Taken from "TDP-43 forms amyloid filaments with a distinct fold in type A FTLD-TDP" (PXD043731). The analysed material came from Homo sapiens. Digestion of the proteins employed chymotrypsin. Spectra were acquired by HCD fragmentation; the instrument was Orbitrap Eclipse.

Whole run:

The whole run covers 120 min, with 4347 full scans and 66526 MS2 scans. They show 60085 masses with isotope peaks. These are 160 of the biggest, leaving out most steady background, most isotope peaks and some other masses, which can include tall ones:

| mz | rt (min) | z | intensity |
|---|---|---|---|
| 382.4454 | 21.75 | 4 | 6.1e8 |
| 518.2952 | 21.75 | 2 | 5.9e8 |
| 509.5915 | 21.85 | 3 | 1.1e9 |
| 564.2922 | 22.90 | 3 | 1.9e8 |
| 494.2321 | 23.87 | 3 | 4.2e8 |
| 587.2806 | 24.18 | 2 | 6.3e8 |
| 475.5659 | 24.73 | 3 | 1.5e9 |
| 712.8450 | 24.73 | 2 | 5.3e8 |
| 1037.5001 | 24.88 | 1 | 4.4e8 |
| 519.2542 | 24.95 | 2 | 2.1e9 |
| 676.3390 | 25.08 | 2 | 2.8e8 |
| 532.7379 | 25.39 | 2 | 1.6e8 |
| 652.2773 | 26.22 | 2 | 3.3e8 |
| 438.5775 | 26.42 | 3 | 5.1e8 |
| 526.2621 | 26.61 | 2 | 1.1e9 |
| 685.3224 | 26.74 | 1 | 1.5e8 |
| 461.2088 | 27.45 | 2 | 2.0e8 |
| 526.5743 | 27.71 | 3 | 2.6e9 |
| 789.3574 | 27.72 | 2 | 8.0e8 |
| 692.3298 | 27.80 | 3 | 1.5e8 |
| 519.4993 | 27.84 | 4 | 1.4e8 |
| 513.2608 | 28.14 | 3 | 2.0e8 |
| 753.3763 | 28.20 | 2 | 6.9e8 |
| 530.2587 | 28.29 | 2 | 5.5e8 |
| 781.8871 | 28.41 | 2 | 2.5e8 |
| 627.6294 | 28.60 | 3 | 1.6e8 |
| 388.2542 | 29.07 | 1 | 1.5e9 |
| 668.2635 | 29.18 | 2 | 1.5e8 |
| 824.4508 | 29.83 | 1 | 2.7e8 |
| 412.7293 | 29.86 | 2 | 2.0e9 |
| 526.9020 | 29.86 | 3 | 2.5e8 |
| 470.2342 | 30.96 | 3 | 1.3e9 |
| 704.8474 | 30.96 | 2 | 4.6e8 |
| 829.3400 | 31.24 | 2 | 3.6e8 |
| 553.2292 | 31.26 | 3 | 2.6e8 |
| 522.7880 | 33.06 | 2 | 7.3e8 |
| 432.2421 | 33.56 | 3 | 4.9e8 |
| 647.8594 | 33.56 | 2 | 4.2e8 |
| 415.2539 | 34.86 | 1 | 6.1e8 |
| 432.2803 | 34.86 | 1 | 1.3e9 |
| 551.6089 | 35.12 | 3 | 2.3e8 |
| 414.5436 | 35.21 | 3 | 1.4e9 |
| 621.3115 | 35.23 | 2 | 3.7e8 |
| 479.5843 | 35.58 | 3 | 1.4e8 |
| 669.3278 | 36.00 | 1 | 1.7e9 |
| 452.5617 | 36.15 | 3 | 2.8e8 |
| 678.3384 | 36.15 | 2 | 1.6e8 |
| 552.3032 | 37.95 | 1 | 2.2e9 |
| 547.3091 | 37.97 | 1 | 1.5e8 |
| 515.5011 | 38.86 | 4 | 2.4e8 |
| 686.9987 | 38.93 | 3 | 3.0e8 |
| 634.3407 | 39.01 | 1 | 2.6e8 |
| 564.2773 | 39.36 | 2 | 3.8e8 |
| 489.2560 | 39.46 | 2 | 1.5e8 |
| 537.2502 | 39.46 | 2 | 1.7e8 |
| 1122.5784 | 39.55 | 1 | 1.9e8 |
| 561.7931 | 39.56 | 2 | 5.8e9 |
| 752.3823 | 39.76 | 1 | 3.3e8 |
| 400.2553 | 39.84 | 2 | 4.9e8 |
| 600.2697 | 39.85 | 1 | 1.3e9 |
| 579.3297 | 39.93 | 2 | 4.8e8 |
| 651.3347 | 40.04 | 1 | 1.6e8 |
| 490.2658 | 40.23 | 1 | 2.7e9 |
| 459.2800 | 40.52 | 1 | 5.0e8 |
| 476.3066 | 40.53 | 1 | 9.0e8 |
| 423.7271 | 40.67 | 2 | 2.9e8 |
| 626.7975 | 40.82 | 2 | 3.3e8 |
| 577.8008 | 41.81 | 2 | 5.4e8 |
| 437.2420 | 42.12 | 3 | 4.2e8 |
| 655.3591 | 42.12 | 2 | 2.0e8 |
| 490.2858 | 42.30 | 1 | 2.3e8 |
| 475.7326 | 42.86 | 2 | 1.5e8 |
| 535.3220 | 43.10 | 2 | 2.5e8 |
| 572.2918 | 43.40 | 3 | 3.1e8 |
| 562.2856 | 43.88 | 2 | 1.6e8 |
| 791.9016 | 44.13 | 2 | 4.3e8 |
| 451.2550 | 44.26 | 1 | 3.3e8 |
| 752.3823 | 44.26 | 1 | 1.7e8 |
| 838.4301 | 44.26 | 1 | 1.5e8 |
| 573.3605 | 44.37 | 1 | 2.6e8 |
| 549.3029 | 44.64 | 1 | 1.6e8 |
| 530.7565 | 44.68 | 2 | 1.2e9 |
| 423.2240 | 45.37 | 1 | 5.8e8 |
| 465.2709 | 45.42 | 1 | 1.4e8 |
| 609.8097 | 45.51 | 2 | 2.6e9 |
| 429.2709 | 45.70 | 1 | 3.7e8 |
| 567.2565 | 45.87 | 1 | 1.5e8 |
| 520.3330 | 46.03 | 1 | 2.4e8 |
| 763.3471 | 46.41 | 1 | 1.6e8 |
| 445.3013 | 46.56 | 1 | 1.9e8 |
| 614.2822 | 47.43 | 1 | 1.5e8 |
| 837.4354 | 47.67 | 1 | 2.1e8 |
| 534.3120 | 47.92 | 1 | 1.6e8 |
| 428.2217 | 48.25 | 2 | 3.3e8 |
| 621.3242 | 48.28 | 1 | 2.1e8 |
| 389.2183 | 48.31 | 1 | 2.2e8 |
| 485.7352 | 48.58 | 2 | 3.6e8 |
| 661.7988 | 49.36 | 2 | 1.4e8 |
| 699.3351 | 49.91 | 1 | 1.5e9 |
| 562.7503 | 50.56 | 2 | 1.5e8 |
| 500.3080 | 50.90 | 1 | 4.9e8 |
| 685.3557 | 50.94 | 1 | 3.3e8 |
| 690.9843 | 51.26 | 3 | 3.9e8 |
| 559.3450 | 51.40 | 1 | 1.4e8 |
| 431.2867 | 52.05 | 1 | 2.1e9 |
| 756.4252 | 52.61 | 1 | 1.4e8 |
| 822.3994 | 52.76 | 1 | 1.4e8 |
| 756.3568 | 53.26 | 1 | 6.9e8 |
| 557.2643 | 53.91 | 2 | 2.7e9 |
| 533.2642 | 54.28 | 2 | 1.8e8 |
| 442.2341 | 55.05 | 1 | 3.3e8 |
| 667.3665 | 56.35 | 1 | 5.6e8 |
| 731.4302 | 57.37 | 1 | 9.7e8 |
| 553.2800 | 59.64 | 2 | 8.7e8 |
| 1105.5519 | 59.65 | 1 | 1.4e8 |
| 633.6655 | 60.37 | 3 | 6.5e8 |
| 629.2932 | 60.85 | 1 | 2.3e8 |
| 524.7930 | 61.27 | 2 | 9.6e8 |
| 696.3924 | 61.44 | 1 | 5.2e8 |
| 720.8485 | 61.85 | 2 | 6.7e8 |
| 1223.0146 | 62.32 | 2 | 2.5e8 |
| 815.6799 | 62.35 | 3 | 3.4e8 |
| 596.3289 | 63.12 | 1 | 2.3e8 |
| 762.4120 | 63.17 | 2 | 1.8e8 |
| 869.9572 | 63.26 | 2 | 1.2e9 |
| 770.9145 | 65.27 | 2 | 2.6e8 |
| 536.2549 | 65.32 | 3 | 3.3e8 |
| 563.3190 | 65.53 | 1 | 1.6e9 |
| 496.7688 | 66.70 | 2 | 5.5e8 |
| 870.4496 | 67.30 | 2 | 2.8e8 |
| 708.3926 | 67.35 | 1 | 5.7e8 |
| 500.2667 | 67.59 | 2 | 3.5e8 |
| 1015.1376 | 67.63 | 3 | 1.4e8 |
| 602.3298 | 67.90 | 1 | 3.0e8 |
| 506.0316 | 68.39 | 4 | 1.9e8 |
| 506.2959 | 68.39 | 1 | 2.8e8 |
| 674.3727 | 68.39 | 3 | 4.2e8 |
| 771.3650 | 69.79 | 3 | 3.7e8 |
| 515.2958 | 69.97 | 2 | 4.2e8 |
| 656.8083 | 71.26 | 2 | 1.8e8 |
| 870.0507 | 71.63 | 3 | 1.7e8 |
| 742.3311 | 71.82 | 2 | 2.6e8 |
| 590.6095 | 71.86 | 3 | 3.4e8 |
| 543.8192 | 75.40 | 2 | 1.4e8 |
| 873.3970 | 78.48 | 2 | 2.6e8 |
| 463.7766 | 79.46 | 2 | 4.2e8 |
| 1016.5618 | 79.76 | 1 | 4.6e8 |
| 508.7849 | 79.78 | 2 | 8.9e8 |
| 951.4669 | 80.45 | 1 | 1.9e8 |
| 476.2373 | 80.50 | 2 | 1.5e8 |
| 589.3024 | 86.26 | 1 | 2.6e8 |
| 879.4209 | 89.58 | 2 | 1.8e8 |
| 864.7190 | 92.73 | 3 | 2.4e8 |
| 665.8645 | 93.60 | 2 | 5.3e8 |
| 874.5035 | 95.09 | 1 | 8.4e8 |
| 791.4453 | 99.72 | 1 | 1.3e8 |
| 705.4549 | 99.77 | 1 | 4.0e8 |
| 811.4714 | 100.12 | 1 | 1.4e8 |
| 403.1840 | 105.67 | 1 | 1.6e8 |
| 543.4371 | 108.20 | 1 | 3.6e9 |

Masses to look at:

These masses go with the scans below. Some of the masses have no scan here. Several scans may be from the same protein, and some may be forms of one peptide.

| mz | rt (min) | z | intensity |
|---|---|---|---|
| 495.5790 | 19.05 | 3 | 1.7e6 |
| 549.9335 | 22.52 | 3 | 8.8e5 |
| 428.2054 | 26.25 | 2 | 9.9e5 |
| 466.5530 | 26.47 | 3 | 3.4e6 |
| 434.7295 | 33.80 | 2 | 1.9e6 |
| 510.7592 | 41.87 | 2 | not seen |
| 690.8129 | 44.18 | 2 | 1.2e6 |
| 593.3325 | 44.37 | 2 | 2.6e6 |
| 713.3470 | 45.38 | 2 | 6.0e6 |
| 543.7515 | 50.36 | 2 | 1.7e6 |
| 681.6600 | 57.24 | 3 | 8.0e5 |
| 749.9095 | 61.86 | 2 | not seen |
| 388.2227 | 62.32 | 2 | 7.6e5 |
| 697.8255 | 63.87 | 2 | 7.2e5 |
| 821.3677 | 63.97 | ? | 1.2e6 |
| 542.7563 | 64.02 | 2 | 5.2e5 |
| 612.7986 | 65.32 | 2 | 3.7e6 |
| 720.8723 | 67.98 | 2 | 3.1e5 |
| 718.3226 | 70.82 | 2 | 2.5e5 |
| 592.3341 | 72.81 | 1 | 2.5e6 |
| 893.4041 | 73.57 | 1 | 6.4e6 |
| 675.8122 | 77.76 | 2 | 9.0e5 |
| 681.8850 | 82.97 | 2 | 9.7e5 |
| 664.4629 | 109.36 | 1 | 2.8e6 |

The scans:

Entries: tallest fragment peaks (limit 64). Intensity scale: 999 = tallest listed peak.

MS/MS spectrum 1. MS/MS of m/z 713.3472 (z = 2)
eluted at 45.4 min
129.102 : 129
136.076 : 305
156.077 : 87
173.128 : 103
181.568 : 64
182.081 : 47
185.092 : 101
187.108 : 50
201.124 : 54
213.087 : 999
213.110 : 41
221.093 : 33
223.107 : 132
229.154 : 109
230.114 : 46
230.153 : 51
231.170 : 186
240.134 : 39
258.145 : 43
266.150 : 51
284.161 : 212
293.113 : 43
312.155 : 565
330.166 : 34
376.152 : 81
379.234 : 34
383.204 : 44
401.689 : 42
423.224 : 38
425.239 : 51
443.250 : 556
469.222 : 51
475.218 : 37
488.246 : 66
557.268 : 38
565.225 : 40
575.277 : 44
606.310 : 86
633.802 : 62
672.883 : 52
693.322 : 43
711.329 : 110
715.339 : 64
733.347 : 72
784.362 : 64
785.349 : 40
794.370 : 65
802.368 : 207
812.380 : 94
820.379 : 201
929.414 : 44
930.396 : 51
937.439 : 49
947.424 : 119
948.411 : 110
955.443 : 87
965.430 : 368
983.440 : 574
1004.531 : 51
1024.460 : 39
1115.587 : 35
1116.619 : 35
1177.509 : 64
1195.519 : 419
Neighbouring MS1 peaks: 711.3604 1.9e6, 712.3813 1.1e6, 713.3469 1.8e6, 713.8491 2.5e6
Assigned peaks:
231.170  y(2)
443.250  y(4)
606.310  y(5)
488.246  b(5)
575.277  b(6)
733.347  b(8)
820.379  b(9)
983.440  b(10)
1195.519  b(12)
425.239  y(4)-H2O
383.204  b(4)-H2O
557.268  b(6)-H2O
715.339  b(8)-H2O
802.368  b(9)-H2O
401.689  b(9)-H2O^2
965.430  b(10)-H2O
1177.509  b(12)-H2O
955.443  a(10)
185.092  int PD-CO
213.087  int PD
312.155  int PDV
376.152  int YPD
475.218  int YPDV
136.076  Imm-Y
Best candidate: GNTKSSGTSYPDVL
How sure: highly likely
Could also be: -
Source protein: Serine protease 1 (PRSS1, P00760, Bos taurus), a common contaminant

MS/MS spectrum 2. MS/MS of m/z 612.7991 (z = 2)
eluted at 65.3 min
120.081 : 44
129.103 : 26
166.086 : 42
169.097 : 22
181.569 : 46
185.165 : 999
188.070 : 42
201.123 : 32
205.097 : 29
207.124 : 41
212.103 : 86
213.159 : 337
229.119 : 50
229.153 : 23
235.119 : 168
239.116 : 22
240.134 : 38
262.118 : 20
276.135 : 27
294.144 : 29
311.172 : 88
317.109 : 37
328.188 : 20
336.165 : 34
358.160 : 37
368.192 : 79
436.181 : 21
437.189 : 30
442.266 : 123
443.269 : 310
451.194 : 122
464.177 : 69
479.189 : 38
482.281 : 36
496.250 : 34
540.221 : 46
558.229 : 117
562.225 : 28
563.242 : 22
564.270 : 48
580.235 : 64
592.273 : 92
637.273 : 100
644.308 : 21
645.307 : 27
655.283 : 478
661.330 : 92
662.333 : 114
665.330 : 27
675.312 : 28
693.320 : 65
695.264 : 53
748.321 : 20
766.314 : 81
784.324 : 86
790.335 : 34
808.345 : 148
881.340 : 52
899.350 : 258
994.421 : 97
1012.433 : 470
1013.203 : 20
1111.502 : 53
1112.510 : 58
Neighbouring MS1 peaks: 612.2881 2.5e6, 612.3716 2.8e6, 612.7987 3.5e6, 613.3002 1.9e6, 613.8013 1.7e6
Assigned peaks:
205.097  y(1)
558.229  y(4)
655.283  y(5)
784.324  y(6)
899.350  y(7)
1012.433  y(8)
1111.502  y(9)
213.159  b(2)
540.221  y(4)-H2O
637.273  y(5)-H2O
766.314  y(6)-H2O
881.340  y(7)-H2O
994.421  y(8)-H2O
185.165  a(2)
201.123  int ID-CO
207.124  int PH-CO
229.119  int ID
235.119  int PH
239.116  int HT
328.188  int VID
336.165  int PHT
358.160  int IDE
451.194  int PHTD
479.189  int DEPH
1112.510  y(9)+i
Best candidate: LVIDEPHTDW
How sure: almost certain
Could also be: -
Source protein: Synapsin-1 (SYN1, P17600)

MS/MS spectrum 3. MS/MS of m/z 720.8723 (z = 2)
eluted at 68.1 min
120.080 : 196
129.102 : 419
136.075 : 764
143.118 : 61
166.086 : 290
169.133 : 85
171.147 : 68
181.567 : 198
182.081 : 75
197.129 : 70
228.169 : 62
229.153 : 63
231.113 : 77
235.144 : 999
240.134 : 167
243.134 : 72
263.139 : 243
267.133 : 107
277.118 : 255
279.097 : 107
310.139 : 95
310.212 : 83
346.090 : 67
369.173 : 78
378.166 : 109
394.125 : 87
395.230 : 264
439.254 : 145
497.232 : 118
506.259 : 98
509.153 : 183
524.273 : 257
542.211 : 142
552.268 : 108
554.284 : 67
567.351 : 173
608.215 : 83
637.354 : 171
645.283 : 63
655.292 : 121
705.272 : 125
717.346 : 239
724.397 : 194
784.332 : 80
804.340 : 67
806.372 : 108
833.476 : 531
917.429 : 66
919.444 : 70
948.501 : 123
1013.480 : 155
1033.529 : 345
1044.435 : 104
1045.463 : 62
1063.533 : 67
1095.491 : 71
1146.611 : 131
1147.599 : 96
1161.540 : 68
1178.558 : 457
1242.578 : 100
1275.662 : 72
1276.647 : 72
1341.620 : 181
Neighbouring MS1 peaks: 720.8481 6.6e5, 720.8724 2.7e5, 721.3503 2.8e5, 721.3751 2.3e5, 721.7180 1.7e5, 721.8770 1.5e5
Assigned peaks:
166.086  y(1)
717.346  y(6)
228.169  b(2)
724.397  b(7)
1033.529  b(10)
1146.611  b(11)
1275.662  b(12)
277.118  y(2)-H2O
120.080  Imm-F
Best candidate: KVPVGDQPPDIEF
How sure: highly likely
Could also be: -
Source protein: Dynamin-1 (DNM1, Q05193)

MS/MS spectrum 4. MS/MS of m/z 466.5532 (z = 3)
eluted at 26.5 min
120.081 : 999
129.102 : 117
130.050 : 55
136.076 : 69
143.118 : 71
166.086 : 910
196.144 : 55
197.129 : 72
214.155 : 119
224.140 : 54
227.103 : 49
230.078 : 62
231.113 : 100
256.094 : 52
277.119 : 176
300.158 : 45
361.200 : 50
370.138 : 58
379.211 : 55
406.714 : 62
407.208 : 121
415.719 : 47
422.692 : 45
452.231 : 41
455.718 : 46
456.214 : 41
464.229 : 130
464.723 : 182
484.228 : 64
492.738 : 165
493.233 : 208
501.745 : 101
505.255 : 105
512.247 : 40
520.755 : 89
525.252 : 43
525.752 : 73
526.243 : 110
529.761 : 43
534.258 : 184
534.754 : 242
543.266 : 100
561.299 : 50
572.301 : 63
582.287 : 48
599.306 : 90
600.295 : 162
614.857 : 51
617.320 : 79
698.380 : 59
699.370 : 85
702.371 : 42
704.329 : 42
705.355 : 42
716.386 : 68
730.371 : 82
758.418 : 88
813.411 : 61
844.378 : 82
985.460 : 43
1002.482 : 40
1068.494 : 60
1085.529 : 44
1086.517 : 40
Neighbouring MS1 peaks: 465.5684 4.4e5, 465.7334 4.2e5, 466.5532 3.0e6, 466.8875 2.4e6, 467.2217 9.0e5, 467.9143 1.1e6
Assigned peaks:
166.086  y(1)
379.211  b(3)
617.320  b(5)
716.386  b(6)
415.719  b(7)^2
1002.482  b(9)
501.745  b(9)^2
277.119  y(2)-H2O
224.140  b(2)-H2O
361.200  b(3)-H2O
599.306  b(5)-H2O
600.295  b(5)-NH3
300.158  b(5)-H2O^2
698.380  b(6)-H2O
813.411  b(7)-NH3
406.714  b(7)-H2O^2
407.208  b(7)-NH3^2
464.229  b(8)-H2O^2
464.723  b(8)-NH3^2
985.460  b(9)-NH3
492.738  b(9)-H2O^2
493.233  b(9)-NH3^2
543.266  b(10)-H2O^2
214.155  a(2)
230.078  int ND
452.231  int THVN
120.081  Imm-F
Best candidate: QLHTHVNDGTEF
How sure: almost certain
Could also be: -
Source protein: Non-selective voltage-gated ion channel VDAC3 (VDAC3, Q9Y277)

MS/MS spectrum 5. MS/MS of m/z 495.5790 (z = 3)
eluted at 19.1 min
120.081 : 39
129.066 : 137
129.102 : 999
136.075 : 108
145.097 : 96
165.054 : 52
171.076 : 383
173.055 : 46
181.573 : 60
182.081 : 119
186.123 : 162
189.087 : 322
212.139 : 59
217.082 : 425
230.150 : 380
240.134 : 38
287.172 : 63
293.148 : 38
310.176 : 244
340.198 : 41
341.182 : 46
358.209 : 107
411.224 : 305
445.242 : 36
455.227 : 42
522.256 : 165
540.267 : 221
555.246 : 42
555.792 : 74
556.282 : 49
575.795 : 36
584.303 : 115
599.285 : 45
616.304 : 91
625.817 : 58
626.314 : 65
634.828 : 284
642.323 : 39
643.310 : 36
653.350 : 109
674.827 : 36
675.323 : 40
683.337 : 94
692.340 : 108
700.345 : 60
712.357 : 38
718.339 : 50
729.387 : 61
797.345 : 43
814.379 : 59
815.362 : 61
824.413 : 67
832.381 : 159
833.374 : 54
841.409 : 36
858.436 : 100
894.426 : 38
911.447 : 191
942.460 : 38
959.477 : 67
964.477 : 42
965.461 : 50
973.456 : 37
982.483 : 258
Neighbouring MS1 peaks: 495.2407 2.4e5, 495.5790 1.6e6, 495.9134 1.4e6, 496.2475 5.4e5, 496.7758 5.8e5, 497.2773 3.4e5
Assigned peaks:
182.081  y(1)
310.176  y(2)
411.224  y(3)
540.267  y(4)
653.350  y(5)
824.413  y(7)
911.447  y(8)
982.483  y(9)
555.792  y(10)^2
584.303  y(11)^2
634.828  y(12)^2
692.340  y(13)^2
217.082  b(2)
718.339  b(8)
832.381  b(9)
293.148  y(2)-NH3
522.256  y(4)-H2O
894.426  y(8)-NH3
964.477  y(9)-H2O
965.461  y(9)-NH3
575.795  y(11)-NH3^2
625.817  y(12)-H2O^2
626.314  y(12)-NH3^2
683.337  y(13)-H2O^2
643.310  b(7)-H2O
189.087  a(2)
186.123  int GK
212.139  int TK-H2O
230.150  int TK
287.172  int TGK
358.209  int TGKA
136.075  Imm-Y
Best candidate: TDTGKASGNLETKY
How sure: almost certain
Could also be: -
Source protein: Non-selective voltage-gated ion channel VDAC3 (VDAC3, Q9Y277)

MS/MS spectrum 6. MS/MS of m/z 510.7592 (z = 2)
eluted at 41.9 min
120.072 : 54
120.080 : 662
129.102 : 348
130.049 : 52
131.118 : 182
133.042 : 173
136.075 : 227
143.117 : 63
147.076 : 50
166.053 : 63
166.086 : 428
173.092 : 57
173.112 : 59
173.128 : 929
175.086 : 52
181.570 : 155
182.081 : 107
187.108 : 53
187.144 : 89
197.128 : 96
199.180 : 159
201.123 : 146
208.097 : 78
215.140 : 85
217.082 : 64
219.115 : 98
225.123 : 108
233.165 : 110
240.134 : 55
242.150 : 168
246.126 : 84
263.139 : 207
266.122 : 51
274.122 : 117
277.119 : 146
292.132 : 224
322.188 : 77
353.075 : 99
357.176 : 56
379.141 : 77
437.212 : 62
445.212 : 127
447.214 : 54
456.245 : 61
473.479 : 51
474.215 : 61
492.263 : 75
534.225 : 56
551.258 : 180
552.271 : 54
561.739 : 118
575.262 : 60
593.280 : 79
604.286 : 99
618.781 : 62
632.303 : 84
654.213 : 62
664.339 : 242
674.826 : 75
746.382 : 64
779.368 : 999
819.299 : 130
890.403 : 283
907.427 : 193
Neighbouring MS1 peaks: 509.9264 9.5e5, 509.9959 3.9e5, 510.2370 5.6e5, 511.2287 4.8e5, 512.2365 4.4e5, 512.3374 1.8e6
Assigned peaks:
166.086  y(1)
322.188  y(2)
437.212  y(3)
551.258  y(4)
664.339  y(5)
779.368  y(6)
907.427  y(7)
242.150  b(2)
357.176  b(3)
534.225  y(4)-NH3
890.403  y(7)-NH3
445.212  y(7)-H2O^2
225.123  b(2)-NH3
120.080  Imm-F
Best candidate: LQDLNDRF
How sure: almost certain
Could also be: -
Source protein: Neurofilament light polypeptide (NEFL, P07196)

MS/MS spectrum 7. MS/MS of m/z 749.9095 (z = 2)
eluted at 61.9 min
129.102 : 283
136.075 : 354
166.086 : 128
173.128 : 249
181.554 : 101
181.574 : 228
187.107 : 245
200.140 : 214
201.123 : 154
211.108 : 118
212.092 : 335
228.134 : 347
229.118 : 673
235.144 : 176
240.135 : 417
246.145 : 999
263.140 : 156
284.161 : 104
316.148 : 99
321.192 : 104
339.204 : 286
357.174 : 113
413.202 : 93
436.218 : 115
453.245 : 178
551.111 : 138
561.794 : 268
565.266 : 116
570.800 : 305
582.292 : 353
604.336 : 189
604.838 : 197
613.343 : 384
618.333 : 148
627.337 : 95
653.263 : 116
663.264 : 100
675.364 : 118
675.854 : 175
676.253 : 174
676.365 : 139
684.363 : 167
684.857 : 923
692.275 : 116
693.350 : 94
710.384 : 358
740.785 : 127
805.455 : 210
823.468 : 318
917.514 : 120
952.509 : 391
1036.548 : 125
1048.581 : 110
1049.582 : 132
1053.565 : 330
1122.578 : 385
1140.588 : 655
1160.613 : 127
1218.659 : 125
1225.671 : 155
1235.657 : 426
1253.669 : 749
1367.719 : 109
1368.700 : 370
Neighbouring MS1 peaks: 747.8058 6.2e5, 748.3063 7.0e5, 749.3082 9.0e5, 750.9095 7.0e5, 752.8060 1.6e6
Assigned peaks:
246.145  y(2)
1160.613  y(10)
240.135  b(2)
339.204  b(3)
453.245  b(4)
582.292  b(5)
710.384  b(6)
823.468  b(7)
952.509  b(8)
1053.565  b(9)
1140.588  b(10)
570.800  b(10)^2
1253.669  b(11)
627.337  b(11)^2
1367.719  b(12)
684.363  b(12)^2
228.134  y(2)-H2O
229.118  y(2)-NH3
321.192  b(3)-H2O
436.218  b(4)-NH3
565.266  b(5)-NH3
693.350  b(6)-NH3
805.455  b(7)-H2O
1036.548  b(9)-NH3
1122.578  b(10)-H2O
561.794  b(10)-H2O^2
1235.657  b(11)-H2O
618.333  b(11)-H2O^2
675.364  b(12)-H2O^2
675.854  b(12)-NH3^2
173.128  int SI-CO
201.123  int SI
Best candidate: (pyro)-QKVNEKIETSINL
How sure: almost certain
Could also be: -
Source protein: Non-selective voltage-gated ion channel VDAC3 (VDAC3, Q9Y277)

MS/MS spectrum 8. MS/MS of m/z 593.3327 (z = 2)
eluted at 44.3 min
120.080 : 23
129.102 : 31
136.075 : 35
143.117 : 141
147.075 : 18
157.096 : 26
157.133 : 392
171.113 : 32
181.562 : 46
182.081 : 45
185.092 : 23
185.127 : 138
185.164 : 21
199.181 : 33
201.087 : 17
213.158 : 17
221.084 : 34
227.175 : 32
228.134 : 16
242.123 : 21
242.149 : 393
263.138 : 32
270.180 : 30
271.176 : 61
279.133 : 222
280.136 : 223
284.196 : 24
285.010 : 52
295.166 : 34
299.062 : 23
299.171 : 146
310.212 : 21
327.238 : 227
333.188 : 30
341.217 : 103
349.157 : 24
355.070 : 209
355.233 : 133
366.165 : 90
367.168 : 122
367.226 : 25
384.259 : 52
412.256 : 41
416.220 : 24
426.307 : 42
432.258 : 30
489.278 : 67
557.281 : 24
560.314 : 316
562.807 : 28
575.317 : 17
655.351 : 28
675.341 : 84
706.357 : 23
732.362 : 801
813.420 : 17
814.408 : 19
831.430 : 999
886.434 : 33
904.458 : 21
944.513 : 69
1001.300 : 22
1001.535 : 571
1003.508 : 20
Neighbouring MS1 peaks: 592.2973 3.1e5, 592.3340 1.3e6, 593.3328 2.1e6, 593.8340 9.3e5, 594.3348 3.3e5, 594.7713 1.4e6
Assigned peaks:
333.188  y(3)
432.258  y(4)
489.278  y(5)
560.314  y(6)
675.341  y(7)
732.362  y(8)
831.430  y(9)
416.220  y(9)^2
944.513  y(10)
1001.535  y(11)
185.127  b(2)
242.149  b(3)
355.233  b(4)
813.420  y(9)-H2O
814.408  y(9)-NH3
157.133  a(2)
327.238  a(4)
129.102  int VG-CO
143.117  int IG-CO
157.096  int VG
171.113  int IG
185.164  int IV-CO
213.158  int IV
228.134  int AGV
270.180  int GIV
284.196  int IGI
Best candidate: AIGIVGDAGVRGT
How sure: almost certain
Could also be: -
Source protein: V-type proton ATPase 16 kDa proteolipid subunit c (ATP6V0C, P27449)

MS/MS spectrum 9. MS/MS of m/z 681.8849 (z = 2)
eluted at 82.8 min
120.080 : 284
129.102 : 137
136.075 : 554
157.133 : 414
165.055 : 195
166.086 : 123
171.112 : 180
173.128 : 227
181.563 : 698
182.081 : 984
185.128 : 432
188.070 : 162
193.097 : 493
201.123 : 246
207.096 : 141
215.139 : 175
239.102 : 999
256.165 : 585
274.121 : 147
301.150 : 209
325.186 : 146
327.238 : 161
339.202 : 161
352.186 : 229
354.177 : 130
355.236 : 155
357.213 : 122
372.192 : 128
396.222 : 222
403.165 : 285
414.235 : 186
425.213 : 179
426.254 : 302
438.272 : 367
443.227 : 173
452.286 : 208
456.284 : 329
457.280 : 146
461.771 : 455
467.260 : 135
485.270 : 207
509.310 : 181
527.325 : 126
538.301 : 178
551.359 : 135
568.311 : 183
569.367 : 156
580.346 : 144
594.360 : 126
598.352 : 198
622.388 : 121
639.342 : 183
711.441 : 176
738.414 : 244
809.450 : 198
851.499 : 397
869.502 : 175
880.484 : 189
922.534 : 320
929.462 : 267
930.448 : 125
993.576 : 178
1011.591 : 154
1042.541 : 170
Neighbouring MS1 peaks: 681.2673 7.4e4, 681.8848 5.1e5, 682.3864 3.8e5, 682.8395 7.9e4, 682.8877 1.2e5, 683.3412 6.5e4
Assigned peaks:
182.081  y(1)
239.102  y(2)
352.186  y(3)
185.128  b(2)
256.165  b(3)
355.236  b(4)
456.284  b(5)
569.367  b(6)
711.441  b(8)
869.502  b(10)
1011.591  b(12)
438.272  b(5)-H2O
551.359  b(6)-H2O
622.388  b(7)-H2O
851.499  b(10)-H2O
922.534  b(11)-H2O
993.576  b(12)-H2O
157.133  a(2)
327.238  a(4)
171.112  int AV
173.128  int VT-CO
201.123  int VT
215.139  int TI
301.150  int AAGT
357.213  int TIAA
136.075  Imm-Y
Best candidate: IAAVTIAAGTAAIGY
How sure: almost certain
Could also be: -
Source protein: CDGSH iron-sulfur domain-containing protein 1 (CISD1, Q9NZ45)

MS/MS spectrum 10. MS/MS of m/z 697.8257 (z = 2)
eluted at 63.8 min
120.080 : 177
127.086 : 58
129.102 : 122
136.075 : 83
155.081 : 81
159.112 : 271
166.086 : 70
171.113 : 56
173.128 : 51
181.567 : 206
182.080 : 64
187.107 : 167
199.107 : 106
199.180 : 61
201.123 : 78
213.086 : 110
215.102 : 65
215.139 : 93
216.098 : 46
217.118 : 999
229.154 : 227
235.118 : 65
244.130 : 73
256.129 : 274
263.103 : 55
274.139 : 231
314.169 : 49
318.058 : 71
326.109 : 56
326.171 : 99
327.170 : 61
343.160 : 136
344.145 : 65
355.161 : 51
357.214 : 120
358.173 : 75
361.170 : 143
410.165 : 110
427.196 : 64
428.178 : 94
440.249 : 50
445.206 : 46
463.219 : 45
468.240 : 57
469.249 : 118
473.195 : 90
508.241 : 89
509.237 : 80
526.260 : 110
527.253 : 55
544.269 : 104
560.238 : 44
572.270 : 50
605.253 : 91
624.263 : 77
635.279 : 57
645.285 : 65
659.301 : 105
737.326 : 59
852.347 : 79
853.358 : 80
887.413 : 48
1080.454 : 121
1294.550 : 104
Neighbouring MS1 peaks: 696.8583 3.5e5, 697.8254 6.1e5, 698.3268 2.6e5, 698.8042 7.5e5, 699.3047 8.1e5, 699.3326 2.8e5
Assigned peaks:
217.118  y(2)
274.139  y(3)
361.170  y(4)
508.241  y(5)
187.107  b(2)
244.130  b(3)
445.206  b(5)
544.269  b(6)
659.301  b(7)
887.413  b(9)
199.107  y(2)-H2O
256.129  y(3)-H2O
343.160  y(4)-H2O
605.253  y(6)-H2O
427.196  b(5)-H2O
428.178  b(5)-NH3
526.260  b(6)-H2O
527.253  b(6)-NH3
159.112  a(2)
127.086  int GP-CO
155.081  int GP
215.102  int VD
263.103  int DF
344.145  int DID
358.173  int VGSN
463.219  int IDFS
120.080  Imm-F
Best candidate: SVGSNVDIDFSGPT
How sure: almost certain
Could also be: -
Source protein: Non-selective voltage-gated ion channel VDAC3 (VDAC3, Q9Y277)

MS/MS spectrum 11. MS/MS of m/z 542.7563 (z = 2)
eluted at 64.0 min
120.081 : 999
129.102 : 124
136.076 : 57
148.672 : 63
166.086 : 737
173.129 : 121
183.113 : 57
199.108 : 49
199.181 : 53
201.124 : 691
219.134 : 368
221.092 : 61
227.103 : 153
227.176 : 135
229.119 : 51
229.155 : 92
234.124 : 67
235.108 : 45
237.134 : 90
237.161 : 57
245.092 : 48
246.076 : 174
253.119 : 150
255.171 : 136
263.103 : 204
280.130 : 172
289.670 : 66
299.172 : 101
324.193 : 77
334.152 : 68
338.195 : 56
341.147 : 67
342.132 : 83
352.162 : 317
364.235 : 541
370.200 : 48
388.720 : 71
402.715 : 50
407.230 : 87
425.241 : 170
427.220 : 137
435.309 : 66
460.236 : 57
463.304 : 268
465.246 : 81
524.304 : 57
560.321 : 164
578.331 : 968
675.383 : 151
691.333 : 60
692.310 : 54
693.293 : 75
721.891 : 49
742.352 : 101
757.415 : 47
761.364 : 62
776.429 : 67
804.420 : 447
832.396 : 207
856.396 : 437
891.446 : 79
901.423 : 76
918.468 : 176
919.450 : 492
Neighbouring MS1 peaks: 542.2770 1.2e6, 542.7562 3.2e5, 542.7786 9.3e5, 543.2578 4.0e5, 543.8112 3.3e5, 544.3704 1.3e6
Assigned peaks:
166.086  y(1)
253.119  y(2)
742.352  y(6)
856.396  y(7)
229.119  b(2)
761.364  b(6)
832.396  b(7)
235.108  y(2)-H2O
901.423  b(8)-H2O
201.124  a(2)
120.081  Imm-F
Best candidate: DLNDRFASF
How sure: almost certain
Could also be: -
Source protein: Neurofilament light polypeptide (NEFL, P07196)

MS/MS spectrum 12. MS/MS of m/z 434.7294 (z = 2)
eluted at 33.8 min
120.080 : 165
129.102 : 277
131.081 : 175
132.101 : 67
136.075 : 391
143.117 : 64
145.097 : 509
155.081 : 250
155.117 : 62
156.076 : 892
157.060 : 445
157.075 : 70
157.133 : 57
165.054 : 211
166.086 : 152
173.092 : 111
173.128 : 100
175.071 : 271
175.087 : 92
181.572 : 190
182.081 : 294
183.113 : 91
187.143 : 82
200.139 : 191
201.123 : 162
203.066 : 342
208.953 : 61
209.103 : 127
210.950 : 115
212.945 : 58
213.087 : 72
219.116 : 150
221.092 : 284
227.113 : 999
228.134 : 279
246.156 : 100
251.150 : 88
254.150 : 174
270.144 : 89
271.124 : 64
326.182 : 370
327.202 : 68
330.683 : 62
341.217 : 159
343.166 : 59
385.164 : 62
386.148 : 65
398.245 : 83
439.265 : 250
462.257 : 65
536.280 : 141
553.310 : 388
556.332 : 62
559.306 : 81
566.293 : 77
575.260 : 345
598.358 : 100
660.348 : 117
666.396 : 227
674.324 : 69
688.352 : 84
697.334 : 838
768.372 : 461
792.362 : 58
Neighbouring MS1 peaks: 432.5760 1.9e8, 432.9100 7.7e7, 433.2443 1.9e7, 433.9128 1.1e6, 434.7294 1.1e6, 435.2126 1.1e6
Assigned peaks:
156.076  y(1)
227.113  y(2)
326.182  y(3)
439.265  y(4)
553.310  y(5)
666.396  y(6)
203.066  b(2)
209.103  y(2)-H2O
536.280  y(5)-NH3
175.071  a(2)
327.202  int NLV
341.217  int LNL
Best candidate: SDLNLVAH
How sure: almost certain
Could also be: -
Source protein: Synapsin-1 (SYN1, P17600)

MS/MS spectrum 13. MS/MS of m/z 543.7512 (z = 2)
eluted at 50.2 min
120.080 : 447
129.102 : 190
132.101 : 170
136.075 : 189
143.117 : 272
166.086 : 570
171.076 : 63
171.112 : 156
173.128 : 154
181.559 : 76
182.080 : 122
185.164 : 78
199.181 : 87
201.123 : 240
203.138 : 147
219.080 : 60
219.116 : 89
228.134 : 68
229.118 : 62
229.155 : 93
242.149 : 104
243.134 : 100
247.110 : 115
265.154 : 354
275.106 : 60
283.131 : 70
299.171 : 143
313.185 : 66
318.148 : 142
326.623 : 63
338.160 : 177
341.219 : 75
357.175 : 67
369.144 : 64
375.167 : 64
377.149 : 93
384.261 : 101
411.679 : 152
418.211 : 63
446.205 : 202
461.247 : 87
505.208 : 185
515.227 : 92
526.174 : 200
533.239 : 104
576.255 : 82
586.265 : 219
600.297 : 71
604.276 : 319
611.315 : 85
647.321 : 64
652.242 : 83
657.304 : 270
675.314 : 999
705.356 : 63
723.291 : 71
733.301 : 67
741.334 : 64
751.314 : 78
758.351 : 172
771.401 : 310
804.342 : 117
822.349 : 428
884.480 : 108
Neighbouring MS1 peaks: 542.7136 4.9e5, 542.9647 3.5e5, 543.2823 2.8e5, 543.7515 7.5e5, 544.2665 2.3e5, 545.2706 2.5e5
Assigned peaks:
166.086  y(1)
265.154  y(2)
171.112  b(2)
318.148  b(3)
375.167  b(4)
446.205  b(5)
533.239  b(6)
604.276  b(7)
675.314  b(8)
822.349  b(9)
705.356  y(8)-CH4SO
515.227  b(6)-H2O
586.265  b(7)-H2O
611.315  b(8)-CH4SO
657.304  b(8)-H2O
758.351  b(9)-CH4SO
804.342  b(9)-H2O
143.117  a(2)
418.211  a(5)
647.321  a(8)
219.080  int AM(ox)
219.116  int VM(ox)-CO
247.110  int VM(ox)
377.149  int SAAM(ox)
120.080  Imm-F
Best candidate: AVM(ox)GASAAM(ox)VF
How sure: almost certain
Could also be: -
Source protein: V-type proton ATPase 16 kDa proteolipid subunit c (ATP6V0C, P27449)

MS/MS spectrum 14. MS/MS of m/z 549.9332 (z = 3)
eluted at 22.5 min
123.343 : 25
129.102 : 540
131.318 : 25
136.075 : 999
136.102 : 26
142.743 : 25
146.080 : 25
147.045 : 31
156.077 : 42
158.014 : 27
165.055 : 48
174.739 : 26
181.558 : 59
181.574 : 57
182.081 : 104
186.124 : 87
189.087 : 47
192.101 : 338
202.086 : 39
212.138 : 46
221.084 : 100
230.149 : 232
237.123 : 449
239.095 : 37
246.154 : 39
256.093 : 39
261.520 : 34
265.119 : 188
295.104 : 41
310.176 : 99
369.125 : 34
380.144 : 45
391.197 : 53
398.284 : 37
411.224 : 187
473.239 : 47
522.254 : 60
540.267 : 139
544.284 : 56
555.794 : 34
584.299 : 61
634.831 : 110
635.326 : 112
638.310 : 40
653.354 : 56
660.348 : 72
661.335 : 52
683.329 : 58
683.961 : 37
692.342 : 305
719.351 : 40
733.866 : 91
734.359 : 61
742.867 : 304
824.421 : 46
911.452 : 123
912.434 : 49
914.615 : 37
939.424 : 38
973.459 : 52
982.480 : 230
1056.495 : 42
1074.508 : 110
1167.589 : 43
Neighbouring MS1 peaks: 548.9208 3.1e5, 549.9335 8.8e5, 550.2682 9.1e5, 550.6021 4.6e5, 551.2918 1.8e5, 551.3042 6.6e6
Against scan 5, this peptide measures about 163.06 Da heavier. The peaks in common include that scan's y(5), y(7), y(8), y(9), y(10)^2, y(11)^2, y(12)^2 and y(13)^2. Moved by the same mass: scan 5's b(2) to 380.144 (b(3) here).
Assigned peaks:
182.081  y(1)
310.176  y(2)
411.224  y(3)
540.267  y(4)
653.354  y(5)
824.421  y(7)
911.452  y(8)
982.480  y(9)
555.794  y(10)^2
1167.589  y(11)
584.299  y(11)^2
634.831  y(12)^2
692.342  y(13)^2
742.867  y(14)^2
265.119  b(2)
380.144  b(3)
733.866  b(14)^2
522.254  y(4)-H2O
683.329  y(13)-H2O^2
734.359  y(14)-NH3^2
237.123  a(2)
186.124  int GK
212.138  int TK-H2O
230.149  int TK
136.075  Imm-Y
Best candidate: YTDTGKASGNLETKY
How sure: almost certain
Could also be: -
Source protein: Non-selective voltage-gated ion channel VDAC3 (VDAC3, Q9Y277)

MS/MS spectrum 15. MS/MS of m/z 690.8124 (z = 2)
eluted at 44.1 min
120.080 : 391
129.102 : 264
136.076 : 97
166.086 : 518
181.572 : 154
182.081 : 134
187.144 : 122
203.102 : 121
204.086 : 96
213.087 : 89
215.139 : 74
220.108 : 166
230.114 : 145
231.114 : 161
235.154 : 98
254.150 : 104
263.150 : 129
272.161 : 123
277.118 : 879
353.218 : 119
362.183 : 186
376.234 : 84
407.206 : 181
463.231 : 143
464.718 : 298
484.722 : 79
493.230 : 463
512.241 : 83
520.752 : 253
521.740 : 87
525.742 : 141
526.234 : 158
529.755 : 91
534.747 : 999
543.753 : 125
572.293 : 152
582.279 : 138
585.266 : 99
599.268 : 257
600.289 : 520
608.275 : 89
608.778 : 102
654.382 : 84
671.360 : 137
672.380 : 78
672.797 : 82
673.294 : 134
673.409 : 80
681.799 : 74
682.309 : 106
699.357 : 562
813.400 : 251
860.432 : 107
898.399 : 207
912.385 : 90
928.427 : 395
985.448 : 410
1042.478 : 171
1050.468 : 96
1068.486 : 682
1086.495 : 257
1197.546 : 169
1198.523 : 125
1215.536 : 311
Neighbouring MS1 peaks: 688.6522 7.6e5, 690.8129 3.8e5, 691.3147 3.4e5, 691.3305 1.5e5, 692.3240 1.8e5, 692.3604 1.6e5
Relative to scan 4, the neutral mass is about 17.03 Da lighter. Shared peaks include scan 4's y(1). Moved by the same mass, divided by the ion's charge: scan 4's b(3) to 362.183, b(5) to 600.289, b(6) to 699.357, b(7)^2 to 407.206, b(9) to 985.448.
Assigned peaks:
166.086  y(1)
362.183  b(3)
463.231  b(4)
600.289  b(5)
699.357  b(6)
813.400  b(7)
407.206  b(7)^2
928.427  b(8)
464.718  b(8)^2
985.448  b(9)
493.230  b(9)^2
1086.495  b(10)
543.753  b(10)^2
1215.536  b(11)
608.275  b(11)^2
277.118  y(2)-H2O
582.279  b(5)-H2O
1068.486  b(10)-H2O
534.747  b(10)-H2O^2
1198.523  b(11)-NH3
599.268  b(11)-H2O^2
572.293  a(5)
671.360  a(6)
681.799  parent-H2O^2
120.080  Imm-F
608.778  b(11)^2+i
Best candidate: (pyro)-QLHTHVNDGTEF
How sure: almost certain
Could also be: -
Source protein: Non-selective voltage-gated ion channel VDAC3 (VDAC3, Q9Y277)

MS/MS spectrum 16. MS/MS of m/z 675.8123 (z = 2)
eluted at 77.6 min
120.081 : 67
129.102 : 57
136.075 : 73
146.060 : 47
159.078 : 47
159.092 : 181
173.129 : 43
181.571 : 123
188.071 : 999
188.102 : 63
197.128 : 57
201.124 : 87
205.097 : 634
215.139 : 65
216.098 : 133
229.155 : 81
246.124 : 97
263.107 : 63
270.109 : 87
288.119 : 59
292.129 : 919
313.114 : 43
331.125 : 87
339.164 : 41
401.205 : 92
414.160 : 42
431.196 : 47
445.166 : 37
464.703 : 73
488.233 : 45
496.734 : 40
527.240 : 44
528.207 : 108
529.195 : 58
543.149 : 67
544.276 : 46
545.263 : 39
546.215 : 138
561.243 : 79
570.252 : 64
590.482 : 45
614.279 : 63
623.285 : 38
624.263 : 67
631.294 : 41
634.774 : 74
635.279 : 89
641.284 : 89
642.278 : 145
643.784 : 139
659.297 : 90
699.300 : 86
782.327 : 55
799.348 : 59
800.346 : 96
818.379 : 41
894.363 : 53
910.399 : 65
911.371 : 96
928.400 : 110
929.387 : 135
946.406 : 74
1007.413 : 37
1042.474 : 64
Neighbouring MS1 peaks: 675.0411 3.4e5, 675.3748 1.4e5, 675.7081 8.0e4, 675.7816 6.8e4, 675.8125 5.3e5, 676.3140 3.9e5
Assigned peaks:
205.097  y(1)
292.129  y(2)
216.098  b(2)
331.125  b(3)
445.166  b(4)
546.215  b(5)
659.297  b(6)
946.406  b(9)
313.114  b(3)-H2O
528.207  b(5)-H2O
529.195  b(5)-NH3
641.284  b(6)-H2O
642.278  b(6)-NH3
699.300  b(7)-NH3
799.348  b(8)-H2O
800.346  b(8)-NH3
928.400  b(9)-H2O
929.387  b(9)-NH3
1042.474  b(10)-NH3
188.102  a(2)
159.078  int GT
173.129  int IS-CO
197.128  int TL-H2O
201.124  int IS
215.139  int TL
270.109  int GTE-H2O
288.119  int GTE
401.205  int LGTE
159.092  Imm-W
Best candidate: NTDNTLGTEISW
How sure: almost certain
Could also be: -
Source protein: Non-selective voltage-gated ion channel VDAC3 (VDAC3, Q9Y277)

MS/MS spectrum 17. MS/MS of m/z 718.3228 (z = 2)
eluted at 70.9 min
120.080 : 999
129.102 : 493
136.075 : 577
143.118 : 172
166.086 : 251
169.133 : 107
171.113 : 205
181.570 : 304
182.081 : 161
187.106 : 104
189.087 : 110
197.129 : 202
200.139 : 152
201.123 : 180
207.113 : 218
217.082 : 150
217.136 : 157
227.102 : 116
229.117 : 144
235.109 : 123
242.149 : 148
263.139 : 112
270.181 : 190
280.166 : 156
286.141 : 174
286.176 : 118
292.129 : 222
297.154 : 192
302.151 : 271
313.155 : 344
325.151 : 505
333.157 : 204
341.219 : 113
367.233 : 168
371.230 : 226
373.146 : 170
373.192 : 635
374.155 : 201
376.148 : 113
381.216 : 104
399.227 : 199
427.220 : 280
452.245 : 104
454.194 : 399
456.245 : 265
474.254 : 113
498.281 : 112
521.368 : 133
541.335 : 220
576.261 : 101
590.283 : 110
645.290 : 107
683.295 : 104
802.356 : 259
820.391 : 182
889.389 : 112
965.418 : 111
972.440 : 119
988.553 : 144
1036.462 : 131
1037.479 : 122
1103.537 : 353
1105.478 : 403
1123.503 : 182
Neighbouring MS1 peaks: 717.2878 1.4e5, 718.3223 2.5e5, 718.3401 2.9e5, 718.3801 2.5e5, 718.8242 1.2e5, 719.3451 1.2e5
Assigned peaks:
166.086  y(1)
313.155  y(2)
217.082  b(2)
576.261  b(6)
802.356  b(8)
965.418  b(9)
1036.462  b(10)
1105.478  b(11)-H2O
189.087  a(2)
120.080  Imm-F
136.075  Imm-Y
Best candidate: SESKSGPEYASFF
How sure: almost certain
Could also be: -
Source protein: V-type proton ATPase 16 kDa proteolipid subunit c (ATP6V0C, P27449)

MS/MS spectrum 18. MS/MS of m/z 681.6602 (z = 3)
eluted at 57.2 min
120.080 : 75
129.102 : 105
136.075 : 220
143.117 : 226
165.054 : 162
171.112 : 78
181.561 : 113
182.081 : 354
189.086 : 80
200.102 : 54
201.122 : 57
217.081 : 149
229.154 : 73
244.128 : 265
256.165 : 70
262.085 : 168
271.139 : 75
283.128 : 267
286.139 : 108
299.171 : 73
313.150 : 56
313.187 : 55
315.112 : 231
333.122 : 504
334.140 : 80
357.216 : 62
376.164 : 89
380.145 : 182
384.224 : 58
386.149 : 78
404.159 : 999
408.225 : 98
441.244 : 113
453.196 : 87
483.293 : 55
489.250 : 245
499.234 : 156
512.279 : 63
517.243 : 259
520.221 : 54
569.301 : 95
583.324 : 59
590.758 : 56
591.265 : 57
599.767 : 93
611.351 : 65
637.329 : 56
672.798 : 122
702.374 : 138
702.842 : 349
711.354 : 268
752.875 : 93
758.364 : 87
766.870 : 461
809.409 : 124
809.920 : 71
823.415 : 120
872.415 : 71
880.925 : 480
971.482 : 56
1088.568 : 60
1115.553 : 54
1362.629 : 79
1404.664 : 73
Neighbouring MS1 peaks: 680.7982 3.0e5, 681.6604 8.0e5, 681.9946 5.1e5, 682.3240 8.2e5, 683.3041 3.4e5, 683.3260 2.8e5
Assigned peaks:
182.081  y(1)
283.128  y(2)
171.112  b(2)
286.139  b(3)
1088.568  b(9)
1404.664  b(13)
702.842  b(13)^2
766.870  b(14)^2
823.415  b(15)^2
880.925  b(16)^2
380.145  y(3)-H2O
758.364  b(14)-NH3^2
872.415  b(16)-NH3^2
143.117  a(2)
120.080  Imm-F
136.075  Imm-Y
Best candidate: AVDFEKRIEGSGDQIDTY
How sure: highly likely
Could also be: -
Source protein: Dynamin-1 (DNM1, Q05193)

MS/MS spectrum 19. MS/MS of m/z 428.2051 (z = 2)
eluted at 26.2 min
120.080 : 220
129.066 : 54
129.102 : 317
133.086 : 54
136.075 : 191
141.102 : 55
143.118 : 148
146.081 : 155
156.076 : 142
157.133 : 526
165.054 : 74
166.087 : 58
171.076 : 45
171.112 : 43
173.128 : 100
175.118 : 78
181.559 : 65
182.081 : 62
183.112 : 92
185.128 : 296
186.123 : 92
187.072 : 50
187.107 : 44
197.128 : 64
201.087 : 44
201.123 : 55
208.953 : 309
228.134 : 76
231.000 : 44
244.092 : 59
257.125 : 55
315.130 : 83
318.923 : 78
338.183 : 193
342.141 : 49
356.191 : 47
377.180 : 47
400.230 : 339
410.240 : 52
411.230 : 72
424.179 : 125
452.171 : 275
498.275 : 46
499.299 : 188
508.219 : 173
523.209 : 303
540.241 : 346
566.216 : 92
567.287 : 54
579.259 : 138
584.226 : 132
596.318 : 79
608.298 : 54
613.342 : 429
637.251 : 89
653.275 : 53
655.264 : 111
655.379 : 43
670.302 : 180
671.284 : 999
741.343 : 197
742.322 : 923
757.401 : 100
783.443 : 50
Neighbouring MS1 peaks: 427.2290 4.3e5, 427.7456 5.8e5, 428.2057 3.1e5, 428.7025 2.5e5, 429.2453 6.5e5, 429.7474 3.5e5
Assigned peaks:
182.081  y(1)
338.183  y(2)
540.241  y(4)
671.284  y(5)
742.322  y(6)
185.128  b(2)
523.209  y(4)-NH3
653.275  y(5)-H2O
157.133  a(2)
136.075  Imm-Y
Best candidate: IAMSDRY
How sure: almost certain
Could also be: -
Source protein: Synapsin-1 (SYN1, P17600) (or a close relative)

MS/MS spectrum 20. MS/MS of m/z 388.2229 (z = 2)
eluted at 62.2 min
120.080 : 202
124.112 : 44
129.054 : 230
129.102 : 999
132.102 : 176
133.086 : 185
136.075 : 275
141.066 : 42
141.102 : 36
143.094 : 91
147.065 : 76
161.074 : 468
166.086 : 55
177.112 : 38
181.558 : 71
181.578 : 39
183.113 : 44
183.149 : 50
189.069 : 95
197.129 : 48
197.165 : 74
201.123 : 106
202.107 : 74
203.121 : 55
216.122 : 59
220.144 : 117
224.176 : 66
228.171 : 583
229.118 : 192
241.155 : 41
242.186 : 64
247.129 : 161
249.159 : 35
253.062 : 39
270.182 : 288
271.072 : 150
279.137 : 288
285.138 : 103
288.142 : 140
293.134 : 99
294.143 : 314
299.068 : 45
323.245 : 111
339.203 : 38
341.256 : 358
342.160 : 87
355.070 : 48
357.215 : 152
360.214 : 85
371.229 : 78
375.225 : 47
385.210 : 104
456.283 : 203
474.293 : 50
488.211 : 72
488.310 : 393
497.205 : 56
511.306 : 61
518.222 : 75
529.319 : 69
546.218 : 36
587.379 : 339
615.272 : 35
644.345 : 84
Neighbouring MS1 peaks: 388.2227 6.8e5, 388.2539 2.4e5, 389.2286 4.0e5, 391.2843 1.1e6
Assigned peaks:
132.102  y(1)
247.129  y(2)
360.214  y(3)
488.310  y(4)
587.379  y(5)
189.069  b(2)
288.142  b(3)
529.319  b(5)
644.345  b(6)
229.118  y(2)-H2O
511.306  b(5)-H2O
161.074  a(2)
341.256  int VKI
357.215  int KID
456.283  int VKID
Best candidate: GMVKIDL
How sure: almost certain
Could also be: -
Source protein: Non-selective voltage-gated ion channel VDAC3 (VDAC3, Q9Y277) (or a close relative)

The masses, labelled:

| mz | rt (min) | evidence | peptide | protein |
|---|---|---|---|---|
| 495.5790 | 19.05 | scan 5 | TDTGKASGNLETKY | VDAC3 |
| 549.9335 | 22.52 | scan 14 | YTDTGKASGNLETKY | VDAC3 |
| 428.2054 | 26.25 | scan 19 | IAMSDRY | SYN1 (or a close relative) |
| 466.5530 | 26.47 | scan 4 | QLHTHVNDGTEF | VDAC3 |
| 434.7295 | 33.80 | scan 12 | SDLNLVAH | SYN1 |
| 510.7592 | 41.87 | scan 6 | LQDLNDRF | NEFL |
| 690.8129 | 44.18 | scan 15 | (pyro)-QLHTHVNDGTEF | VDAC3 |
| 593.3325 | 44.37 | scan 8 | AIGIVGDAGVRGT | ATP6V0C |
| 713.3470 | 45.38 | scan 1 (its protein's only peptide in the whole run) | GNTKSSGTSYPDVL | PRSS1 of Bos taurus, a contaminant (rests on one peptide) |
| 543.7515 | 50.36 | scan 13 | AVM(ox)GASAAM(ox)VF | ATP6V0C |
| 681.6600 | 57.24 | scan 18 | AVDFEKRIEGSGDQIDTY | DNM1 |
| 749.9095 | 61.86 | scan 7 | (pyro)-QKVNEKIETSINL | VDAC3 |
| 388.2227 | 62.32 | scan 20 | GMVKIDL | VDAC3 (or a close relative) |
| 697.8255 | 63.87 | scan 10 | SVGSNVDIDFSGPT | VDAC3 |
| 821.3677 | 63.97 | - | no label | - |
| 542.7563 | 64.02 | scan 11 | DLNDRFASF | NEFL |
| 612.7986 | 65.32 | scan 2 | LVIDEPHTDW | SYN1 |
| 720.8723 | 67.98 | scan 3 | KVPVGDQPPDIEF | DNM1 |
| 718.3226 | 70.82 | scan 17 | SESKSGPEYASFF | ATP6V0C |
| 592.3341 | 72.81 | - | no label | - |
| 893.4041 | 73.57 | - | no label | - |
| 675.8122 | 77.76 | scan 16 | NTDNTLGTEISW | VDAC3 |
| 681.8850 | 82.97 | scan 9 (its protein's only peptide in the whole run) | IAAVTIAAGTAAIGY | CISD1 (rests on one peptide) |
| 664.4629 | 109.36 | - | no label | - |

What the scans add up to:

- Scans 2, 12 and 19: 3 peptides of Synapsin-1 (SYN1, P17600). These scans cover residues 117-126, 149-156 and 347-353 of its 705 residues. 1 of the peptides could also come from a close relative.
- Scans 3 and 18: 2 peptides of Dynamin-1 (DNM1, Q05193). These scans cover residues 142-154 and 337-354 of its 864 residues.
- Scans 4, 5, 7, 10, 14, 15, 16 and 20: 7 peptides of Non-selective voltage-gated ion channel VDAC3 (VDAC3, Q9Y277). These scans cover residues 25-31, 48-62, 76-87, 124-137, 179-190 and 196-208 of its 283 residues. 1 of the peptides could also come from a close relative.
- Scans 6 and 11: 2 peptides of Neurofilament light polypeptide (NEFL, P07196). These scans cover residues 94-104 of its 543 residues.
- Scans 8, 13 and 17: 3 peptides of V-type proton ATPase 16 kDa proteolipid subunit c (ATP6V0C, P27449). These scans cover residues 2-25 and 109-121 of its 155 residues.